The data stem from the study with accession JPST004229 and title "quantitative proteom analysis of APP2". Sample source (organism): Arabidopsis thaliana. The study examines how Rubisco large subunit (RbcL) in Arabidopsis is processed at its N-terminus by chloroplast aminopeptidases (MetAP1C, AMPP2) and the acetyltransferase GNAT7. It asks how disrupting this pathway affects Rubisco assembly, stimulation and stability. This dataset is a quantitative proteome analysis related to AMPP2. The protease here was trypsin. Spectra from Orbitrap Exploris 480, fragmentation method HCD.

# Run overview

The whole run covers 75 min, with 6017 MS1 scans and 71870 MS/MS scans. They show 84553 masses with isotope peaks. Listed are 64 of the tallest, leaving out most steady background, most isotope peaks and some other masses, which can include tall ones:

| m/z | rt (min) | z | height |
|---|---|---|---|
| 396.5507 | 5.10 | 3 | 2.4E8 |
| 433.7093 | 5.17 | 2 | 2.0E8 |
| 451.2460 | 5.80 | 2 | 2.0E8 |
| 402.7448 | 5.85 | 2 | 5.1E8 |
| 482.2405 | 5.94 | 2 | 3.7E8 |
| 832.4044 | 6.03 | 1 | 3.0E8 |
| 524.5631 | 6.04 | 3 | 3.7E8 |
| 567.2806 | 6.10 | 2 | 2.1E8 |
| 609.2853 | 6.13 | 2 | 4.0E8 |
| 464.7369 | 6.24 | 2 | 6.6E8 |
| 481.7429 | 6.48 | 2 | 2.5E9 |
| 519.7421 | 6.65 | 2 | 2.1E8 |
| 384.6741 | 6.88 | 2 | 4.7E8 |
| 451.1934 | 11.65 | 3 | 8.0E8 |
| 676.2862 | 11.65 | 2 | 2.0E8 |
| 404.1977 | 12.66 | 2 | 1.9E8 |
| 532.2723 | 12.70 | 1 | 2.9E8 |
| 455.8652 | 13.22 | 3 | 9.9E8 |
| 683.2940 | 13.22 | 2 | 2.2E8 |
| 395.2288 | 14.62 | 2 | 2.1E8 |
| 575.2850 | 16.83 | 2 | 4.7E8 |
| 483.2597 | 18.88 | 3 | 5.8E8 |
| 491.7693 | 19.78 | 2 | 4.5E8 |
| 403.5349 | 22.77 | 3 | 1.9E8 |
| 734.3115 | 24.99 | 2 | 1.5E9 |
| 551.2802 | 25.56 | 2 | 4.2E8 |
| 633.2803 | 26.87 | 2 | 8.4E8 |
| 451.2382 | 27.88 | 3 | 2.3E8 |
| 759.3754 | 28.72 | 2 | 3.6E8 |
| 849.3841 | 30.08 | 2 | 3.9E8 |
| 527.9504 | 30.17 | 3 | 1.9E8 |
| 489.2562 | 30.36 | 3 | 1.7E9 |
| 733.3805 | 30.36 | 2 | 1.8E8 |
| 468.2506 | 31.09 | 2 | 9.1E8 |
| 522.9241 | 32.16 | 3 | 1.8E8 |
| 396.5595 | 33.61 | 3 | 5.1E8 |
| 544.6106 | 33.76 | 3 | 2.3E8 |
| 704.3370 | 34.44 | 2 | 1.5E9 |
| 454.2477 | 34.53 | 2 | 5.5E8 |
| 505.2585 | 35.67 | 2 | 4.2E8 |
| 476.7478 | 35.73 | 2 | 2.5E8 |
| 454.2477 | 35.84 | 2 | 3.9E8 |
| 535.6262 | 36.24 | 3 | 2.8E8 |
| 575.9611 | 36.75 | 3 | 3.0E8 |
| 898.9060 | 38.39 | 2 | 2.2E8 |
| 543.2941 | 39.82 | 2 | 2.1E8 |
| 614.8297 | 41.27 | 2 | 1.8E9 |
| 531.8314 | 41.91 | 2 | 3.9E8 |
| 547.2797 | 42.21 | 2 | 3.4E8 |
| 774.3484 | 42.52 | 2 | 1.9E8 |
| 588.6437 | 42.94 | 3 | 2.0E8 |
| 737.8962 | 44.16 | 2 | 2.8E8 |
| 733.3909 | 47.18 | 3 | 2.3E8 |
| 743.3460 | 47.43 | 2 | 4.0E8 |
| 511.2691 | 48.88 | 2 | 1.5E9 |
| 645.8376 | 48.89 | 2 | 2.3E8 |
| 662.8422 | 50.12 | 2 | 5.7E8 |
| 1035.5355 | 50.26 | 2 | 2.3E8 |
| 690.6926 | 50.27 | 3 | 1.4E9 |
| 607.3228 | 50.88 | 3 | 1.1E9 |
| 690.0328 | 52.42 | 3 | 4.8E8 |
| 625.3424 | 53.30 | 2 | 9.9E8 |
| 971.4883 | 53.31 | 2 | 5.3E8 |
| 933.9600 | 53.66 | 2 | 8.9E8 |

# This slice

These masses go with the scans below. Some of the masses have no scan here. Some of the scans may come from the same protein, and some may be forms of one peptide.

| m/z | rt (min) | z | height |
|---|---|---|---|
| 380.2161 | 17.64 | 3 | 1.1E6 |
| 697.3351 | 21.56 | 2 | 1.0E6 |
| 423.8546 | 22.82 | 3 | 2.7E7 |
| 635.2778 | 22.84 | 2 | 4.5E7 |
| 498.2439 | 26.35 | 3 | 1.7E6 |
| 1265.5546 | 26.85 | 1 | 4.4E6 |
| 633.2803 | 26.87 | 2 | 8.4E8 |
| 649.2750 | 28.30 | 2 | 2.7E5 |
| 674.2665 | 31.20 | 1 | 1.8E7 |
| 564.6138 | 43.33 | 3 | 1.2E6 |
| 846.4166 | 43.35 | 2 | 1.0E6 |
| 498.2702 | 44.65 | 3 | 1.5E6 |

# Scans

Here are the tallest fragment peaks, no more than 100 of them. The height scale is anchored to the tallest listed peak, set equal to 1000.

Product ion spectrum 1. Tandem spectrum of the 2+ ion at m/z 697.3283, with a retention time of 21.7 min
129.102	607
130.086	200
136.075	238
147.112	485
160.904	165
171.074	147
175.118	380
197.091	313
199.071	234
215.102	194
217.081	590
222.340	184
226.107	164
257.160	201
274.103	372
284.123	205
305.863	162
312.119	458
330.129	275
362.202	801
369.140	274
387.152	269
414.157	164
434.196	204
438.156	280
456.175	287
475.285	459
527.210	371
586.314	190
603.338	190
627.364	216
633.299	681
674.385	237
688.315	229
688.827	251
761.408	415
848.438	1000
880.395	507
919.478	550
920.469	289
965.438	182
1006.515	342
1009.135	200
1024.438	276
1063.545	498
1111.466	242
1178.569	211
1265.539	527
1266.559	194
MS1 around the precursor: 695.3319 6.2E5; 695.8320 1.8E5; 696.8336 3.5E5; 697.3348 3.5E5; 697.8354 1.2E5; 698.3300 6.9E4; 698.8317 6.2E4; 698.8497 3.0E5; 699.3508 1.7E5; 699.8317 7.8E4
Candidate: KGPSGSPWYGSDR
Estimated probability: 0.99
Protein: Chlorophyll a-b binding protein 2, chloroplastic (LHCB1.1, P0CJ48) (or a close relative)
Fragment assignments: {"136.075": "imm. Y", "175.118": "y(1)", "434.196": "y(4)", "688.315": "prec-H2O^2", "688.827": "prec-NH3^2", "880.395": "y(7)", "1024.438": "y(9)", "1111.466": "y(10)", "1265.539": "y(12)"}

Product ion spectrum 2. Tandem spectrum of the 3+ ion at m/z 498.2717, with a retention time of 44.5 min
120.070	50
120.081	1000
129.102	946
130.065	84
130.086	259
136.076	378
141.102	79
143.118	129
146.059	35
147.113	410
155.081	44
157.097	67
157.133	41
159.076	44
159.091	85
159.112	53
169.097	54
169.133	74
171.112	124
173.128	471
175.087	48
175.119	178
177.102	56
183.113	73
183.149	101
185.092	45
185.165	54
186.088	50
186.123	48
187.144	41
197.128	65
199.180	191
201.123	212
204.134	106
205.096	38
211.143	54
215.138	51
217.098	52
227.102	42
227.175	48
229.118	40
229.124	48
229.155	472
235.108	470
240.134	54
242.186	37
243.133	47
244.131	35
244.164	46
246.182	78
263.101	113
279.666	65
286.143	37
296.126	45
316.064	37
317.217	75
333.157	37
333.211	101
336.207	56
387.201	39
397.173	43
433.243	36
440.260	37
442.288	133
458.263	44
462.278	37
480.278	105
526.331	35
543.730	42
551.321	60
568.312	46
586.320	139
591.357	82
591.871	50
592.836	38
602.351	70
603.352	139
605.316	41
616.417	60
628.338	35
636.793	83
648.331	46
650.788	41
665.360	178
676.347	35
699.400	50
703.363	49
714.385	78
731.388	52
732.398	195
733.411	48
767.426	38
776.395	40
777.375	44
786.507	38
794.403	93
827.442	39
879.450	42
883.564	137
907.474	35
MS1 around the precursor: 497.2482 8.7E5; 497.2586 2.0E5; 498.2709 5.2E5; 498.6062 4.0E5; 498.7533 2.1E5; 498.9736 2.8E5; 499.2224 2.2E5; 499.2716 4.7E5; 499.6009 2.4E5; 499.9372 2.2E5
Candidate: SLKEQLENAFSVK
Estimated probability: 0.99
Protein: Xylulose kinase 2 (XK2, Q949W8)
Fragment assignments: {"120.081": "imm. F", "129.102": "y(1)-H2O", "130.086": "y(1)-NH3", "147.113": "y(1)", "173.128": "a(2)", "183.113": "b(2)-H2O", "201.123": "b(2)", "229.155": "y(2)-NH3", "246.182": "y(2)", "333.157": "NAF internal", "333.211": "y(3)", "458.263": "b(4)", "462.278": "y(4)-H2O", "480.278": "y(4)", "551.321": "y(5)", "568.312": "b(5)-H2O", "586.320": "b(5)", "648.331": "y(6)-NH3", "665.360": "y(6)", "699.400": "b(6)", "776.395": "y(7)-H2O", "777.375": "y(7)-NH3", "794.403": "y(7)", "907.474": "y(8)"}

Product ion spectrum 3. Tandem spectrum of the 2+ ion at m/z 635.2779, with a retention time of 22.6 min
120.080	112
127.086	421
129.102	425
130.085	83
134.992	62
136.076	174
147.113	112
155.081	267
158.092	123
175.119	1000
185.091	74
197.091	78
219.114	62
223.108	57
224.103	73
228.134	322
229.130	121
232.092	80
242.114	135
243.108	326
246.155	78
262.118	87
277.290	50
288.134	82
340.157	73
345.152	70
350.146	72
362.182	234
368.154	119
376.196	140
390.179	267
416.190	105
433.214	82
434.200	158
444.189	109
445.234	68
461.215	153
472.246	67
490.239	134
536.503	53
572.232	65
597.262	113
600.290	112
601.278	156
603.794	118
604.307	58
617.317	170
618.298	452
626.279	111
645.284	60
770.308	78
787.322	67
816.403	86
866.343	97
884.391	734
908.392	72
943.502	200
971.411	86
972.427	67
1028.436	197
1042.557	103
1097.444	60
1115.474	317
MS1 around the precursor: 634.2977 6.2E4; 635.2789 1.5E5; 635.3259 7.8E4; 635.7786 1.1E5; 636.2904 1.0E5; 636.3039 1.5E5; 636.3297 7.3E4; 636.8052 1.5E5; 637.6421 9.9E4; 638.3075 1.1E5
Candidate: GPSGSPW[+3.9949]YGSDR
Estimated probability: 0.90
Protein: Chlorophyll a-b binding protein 2, chloroplastic (LHCB1.1, P0CJ48) (or a close relative)
Fragment assignments: {"127.086": "a(2)", "136.076": "imm. Y", "155.081": "b(2)", "158.092": "y(1)-NH3", "175.119": "y(1)", "185.091": "PS internal", "224.103": "b(3)-H2O", "232.092": "SGS internal", "242.114": "b(3)", "288.134": "PW[+3.9949] internal", "368.154": "b(5)-H2O", "416.190": "y(4)-H2O", "434.200": "y(4)", "597.262": "y(5)", "626.279": "prec-H2O^2", "770.308": "y(6)-NH3", "884.391": "y(7)", "971.411": "y(8)", "1028.436": "y(9)", "1115.474": "y(10)"}

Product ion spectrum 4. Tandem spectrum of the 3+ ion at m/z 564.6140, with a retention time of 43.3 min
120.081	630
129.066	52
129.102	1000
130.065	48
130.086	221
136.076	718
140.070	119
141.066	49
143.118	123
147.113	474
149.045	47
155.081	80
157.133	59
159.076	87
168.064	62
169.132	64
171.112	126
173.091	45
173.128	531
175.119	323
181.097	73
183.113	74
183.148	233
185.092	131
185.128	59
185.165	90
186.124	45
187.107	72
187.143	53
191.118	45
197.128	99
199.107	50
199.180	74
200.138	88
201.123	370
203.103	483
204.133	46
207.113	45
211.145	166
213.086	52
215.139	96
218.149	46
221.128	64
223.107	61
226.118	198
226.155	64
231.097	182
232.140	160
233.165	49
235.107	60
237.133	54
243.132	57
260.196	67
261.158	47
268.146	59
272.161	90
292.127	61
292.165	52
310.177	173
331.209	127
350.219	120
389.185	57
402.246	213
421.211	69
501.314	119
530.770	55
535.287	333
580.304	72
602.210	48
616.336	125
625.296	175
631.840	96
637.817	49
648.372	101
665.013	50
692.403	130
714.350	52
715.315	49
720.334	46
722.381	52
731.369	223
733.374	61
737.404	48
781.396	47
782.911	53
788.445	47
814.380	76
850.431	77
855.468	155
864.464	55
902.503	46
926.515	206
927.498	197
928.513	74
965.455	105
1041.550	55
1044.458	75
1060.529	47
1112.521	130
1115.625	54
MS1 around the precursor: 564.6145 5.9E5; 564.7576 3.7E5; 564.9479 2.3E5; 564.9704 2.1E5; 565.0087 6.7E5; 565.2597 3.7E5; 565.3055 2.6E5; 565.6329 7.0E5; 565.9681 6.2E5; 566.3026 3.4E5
Candidate: TELVHFDSDLPQYK
Estimated probability: 0.99
Protein: Xylulose kinase 2 (XK2, Q949W8)
Fragment assignments: {"120.081": "imm. F", "129.102": "y(1)-H2O", "130.086": "y(1)-NH3", "136.076": "imm. Y", "147.113": "y(1)", "203.103": "a(2)", "213.086": "b(2)-H2O", "231.097": "b(2)", "268.146": "y(4)^2", "292.165": "y(2)-H2O", "310.177": "y(2)", "350.219": "LVH internal", "421.211": "y(3)-NH3", "535.287": "y(4)", "580.304": "b(5)", "625.296": "y(10)^2", "648.372": "y(5)", "731.369": "y(12)^2", "850.431": "y(7)", "965.455": "y(8)", "1044.458": "b(9)", "1112.521": "y(9)"}

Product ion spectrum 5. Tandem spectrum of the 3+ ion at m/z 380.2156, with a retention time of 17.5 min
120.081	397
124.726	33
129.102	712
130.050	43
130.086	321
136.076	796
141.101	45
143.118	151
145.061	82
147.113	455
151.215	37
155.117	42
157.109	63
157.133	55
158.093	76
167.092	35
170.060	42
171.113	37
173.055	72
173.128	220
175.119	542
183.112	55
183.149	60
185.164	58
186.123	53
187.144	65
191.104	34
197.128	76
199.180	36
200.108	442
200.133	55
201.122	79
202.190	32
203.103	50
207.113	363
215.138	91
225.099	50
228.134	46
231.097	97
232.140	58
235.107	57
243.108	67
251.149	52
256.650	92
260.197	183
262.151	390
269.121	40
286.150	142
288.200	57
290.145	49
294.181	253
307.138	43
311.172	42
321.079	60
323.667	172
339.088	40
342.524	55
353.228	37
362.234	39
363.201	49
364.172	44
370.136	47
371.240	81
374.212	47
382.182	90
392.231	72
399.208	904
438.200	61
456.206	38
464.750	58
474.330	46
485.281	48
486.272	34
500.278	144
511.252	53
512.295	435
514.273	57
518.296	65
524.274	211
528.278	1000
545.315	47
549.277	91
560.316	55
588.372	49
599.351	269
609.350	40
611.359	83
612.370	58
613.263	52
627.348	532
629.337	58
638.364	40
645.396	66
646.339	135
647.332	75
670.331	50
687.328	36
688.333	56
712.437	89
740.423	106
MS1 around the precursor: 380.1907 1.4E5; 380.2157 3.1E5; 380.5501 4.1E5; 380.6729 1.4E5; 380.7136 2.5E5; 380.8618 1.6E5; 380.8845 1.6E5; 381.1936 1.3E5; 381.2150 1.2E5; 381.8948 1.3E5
Candidate: RELEVIHSR
Estimated probability: 0.99
Protein: Chlorophyll a-b binding protein 2, chloroplastic (LHCB1.1, P0CJ48) (or a close relative)
Fragment assignments: {"157.109": "y(1)-H2O", "158.093": "y(1)-NH3", "175.119": "y(1)", "191.104": "y(3)-H2O^2", "200.108": "y(3)^2", "256.650": "y(4)^2", "262.151": "y(2)", "269.121": "b(2)-NH3", "286.150": "b(2)", "371.240": "a(3)", "374.212": "prec-H2O^3", "382.182": "y(3)-NH3", "399.208": "y(3)", "511.252": "b(4)-NH3", "512.295": "y(4)", "528.278": "b(4)", "599.351": "a(5)", "611.359": "y(5)", "627.348": "b(5)", "712.437": "a(6)", "740.423": "b(6)"}

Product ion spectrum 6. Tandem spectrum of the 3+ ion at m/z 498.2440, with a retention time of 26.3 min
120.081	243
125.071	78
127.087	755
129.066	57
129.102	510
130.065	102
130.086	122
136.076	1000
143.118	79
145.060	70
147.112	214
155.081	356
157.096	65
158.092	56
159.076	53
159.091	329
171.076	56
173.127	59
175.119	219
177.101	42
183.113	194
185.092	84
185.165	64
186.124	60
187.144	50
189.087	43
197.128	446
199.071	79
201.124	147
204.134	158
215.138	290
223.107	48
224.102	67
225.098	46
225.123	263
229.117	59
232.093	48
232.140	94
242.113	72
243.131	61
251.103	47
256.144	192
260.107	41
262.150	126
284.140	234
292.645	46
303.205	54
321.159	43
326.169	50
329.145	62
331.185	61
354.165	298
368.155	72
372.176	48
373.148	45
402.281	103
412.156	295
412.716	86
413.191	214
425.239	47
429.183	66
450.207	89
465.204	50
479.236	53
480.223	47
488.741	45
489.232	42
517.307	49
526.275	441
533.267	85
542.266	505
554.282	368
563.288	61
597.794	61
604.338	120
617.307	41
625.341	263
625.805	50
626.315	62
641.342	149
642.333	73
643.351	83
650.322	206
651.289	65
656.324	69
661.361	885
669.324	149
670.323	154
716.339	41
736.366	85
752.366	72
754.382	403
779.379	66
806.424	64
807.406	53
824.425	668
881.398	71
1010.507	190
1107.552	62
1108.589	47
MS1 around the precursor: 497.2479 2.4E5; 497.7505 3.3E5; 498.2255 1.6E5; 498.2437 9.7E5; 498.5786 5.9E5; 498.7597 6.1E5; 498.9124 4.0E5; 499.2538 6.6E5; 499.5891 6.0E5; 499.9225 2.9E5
Relative to scan 3, the neutral mass is about 223.17 Da heavier. Recurring here: scan 3's b(2) and b(3). Moved by the same mass: scan 3's y(7) to 1107.552 (y(9) here).
Candidate: GPSGSPWYGSDRVK
Estimated probability: 0.99
Protein: Chlorophyll a-b binding protein 2, chloroplastic (LHCB1.1, P0CJ48) (or a close relative)
Fragment assignments: {"127.087": "a(2)", "129.102": "y(1)-H2O", "130.086": "y(1)-NH3", "136.076": "imm. Y", "147.112": "y(1)", "155.081": "b(2)", "159.091": "imm. W", "224.102": "b(3)-H2O", "232.093": "SGS internal", "242.113": "b(3)", "329.145": "PSGS internal", "331.185": "y(6)^2", "368.155": "b(5)-H2O", "402.281": "y(3)", "412.716": "y(7)^2", "465.204": "b(6)-H2O", "479.236": "y(13)^3", "517.307": "y(4)", "554.282": "y(9)^2", "597.794": "y(10)^2", "604.338": "y(5)", "617.307": "y(11)-H2O^2", "626.315": "y(11)^2", "643.351": "y(6)-H2O", "651.289": "b(7)-H2O", "661.361": "y(6)", "807.406": "y(7)-NH3", "824.425": "y(7)", "1010.507": "y(8)", "1107.552": "y(9)"}

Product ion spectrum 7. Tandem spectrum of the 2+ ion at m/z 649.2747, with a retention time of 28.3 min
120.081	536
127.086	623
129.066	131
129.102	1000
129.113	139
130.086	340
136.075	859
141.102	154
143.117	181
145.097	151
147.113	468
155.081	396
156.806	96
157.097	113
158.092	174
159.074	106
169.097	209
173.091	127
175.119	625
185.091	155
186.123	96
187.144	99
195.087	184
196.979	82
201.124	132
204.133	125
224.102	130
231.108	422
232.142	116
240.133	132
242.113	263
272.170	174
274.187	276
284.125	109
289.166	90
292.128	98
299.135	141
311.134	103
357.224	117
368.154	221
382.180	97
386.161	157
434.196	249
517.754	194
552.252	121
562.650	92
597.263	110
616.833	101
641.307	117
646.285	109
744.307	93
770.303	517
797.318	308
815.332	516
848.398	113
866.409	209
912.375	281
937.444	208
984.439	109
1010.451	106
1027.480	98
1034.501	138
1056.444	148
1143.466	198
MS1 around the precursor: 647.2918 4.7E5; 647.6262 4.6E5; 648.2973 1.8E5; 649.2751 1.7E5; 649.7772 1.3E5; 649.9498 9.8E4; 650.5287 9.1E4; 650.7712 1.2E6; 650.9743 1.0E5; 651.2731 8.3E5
Relative to scan 3, this peptide measures about 27.99 Da heavier. The peaks in common include scan 3's b(2), b(3), y(1), y(4) and y(5). Shifted by that mass: scan 3's y(7) to 912.375, y(9) to 1056.444, y(10) to 1143.466.
Candidate: GPSGSPW[+31.9898]YGSDR
Estimated probability: 0.90
Protein: Chlorophyll a-b binding protein 2, chloroplastic (LHCB1.1, P0CJ48) (or a close relative)
Fragment assignments: {"127.086": "a(2)", "129.113": "imm. R", "136.075": "imm. Y", "155.081": "b(2)", "158.092": "y(1)-NH3", "175.119": "y(1)", "224.102": "b(3)-H2O", "242.113": "b(3)", "299.135": "b(4)", "368.154": "b(5)-H2O", "386.161": "b(5)", "434.196": "y(4)", "597.263": "y(5)", "797.318": "y(6)-H2O", "815.332": "y(6)", "912.375": "y(7)", "1056.444": "y(9)", "1143.466": "y(10)"}

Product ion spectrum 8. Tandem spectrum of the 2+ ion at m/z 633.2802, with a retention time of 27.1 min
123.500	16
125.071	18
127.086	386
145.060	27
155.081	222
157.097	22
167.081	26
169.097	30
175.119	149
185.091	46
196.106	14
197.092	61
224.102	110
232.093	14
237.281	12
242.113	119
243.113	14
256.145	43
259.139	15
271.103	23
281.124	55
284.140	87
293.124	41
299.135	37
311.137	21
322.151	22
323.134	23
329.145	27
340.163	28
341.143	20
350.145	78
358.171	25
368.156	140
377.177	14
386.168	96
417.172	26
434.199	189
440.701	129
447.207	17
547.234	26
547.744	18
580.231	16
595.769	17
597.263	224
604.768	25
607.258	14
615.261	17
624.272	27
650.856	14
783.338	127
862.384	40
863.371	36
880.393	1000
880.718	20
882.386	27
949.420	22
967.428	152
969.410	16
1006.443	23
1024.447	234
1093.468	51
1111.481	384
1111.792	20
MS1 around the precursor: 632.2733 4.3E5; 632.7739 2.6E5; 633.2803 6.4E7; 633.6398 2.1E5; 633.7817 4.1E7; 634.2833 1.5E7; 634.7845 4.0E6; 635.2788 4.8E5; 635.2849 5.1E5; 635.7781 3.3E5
Relative to scan 3, the neutral mass is about 4.00 Da lighter. The peaks in common include scan 3's b(2), b(3), y(1), y(4) and y(5). Shifted by that mass: that scan's y(7) to 880.393, y(8) to 967.428, y(9) to 1024.447, y(10) to 1111.481.
Candidate: GPSGSPWYGSDR
Estimated probability: 0.99
Protein: Chlorophyll a-b binding protein 2, chloroplastic (LHCB1.1, P0CJ48) (or a close relative)
Fragment assignments: {"127.086": "a(2)", "145.060": "SG internal", "155.081": "b(2)", "157.097": "PS-CO internal", "167.081": "PS-H2O internal", "175.119": "y(1)", "185.091": "PS internal", "224.102": "b(3)-H2O", "232.093": "SGS internal", "242.113": "b(3)", "256.145": "PW-CO internal", "281.124": "b(4)-H2O", "284.140": "PW internal", "299.135": "b(4)", "329.145": "PSGS internal", "358.171": "a(5)", "368.156": "b(5)-H2O", "377.177": "y(3)", "386.168": "b(5)", "417.172": "y(4)-NH3", "434.199": "y(4)", "440.701": "y(7)^2", "547.234": "y(10)-H2O^2", "580.231": "y(5)-NH3", "595.769": "y(11)-H2O^2", "597.263": "y(5)", "604.768": "y(11)^2", "624.272": "prec-H2O^2", "783.338": "y(6)", "862.384": "y(7)-H2O", "863.371": "y(7)-NH3", "880.393": "y(7)", "949.420": "y(8)-H2O", "967.428": "y(8)", "1006.443": "y(9)-H2O", "1024.447": "y(9)", "1093.468": "y(10)-H2O", "1111.481": "y(10)"}

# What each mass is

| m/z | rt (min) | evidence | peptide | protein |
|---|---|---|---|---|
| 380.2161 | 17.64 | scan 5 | RELEVIHSR | LHCB1.1 (or a close relative) |
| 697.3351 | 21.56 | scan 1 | KGPSGSPWYGSDR | LHCB1.1 (or a close relative) |
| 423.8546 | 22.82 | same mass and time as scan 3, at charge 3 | GPSGSPW[+3.9949]YGSDR | LHCB1.1 (or a close relative) |
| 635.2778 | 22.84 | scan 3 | GPSGSPW[+3.9949]YGSDR | LHCB1.1 (or a close relative) |
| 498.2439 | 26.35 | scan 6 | GPSGSPWYGSDRVK | LHCB1.1 (or a close relative) |
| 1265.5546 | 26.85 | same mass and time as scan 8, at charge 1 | GPSGSPWYGSDR | LHCB1.1 (or a close relative) |
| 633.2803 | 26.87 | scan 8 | GPSGSPWYGSDR | LHCB1.1 (or a close relative) |
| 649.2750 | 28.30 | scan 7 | GPSGSPW[+31.9898]YGSDR | LHCB1.1 (or a close relative) |
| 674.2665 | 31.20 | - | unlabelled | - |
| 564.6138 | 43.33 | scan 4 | TELVHFDSDLPQYK | XK2 |
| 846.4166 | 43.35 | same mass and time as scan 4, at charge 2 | TELVHFDSDLPQYK | XK2 |
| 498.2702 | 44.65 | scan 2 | SLKEQLENAFSVK | XK2 |

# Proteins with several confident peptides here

- Scans 1, 3, 5, 6, 7 and 8: 4 peptides of Chlorophyll a-b binding protein 2, chloroplastic (LHCB1.1, P0CJ48). These scans cover residues 43-57 and 96-104 of its 267 residues. Each could also come from a close relative.
- Scans 2 and 4: 2 peptides of Xylulose kinase 2 (XK2, Q949W8). These scans cover residues 36-49 and 123-135 of its 558 residues.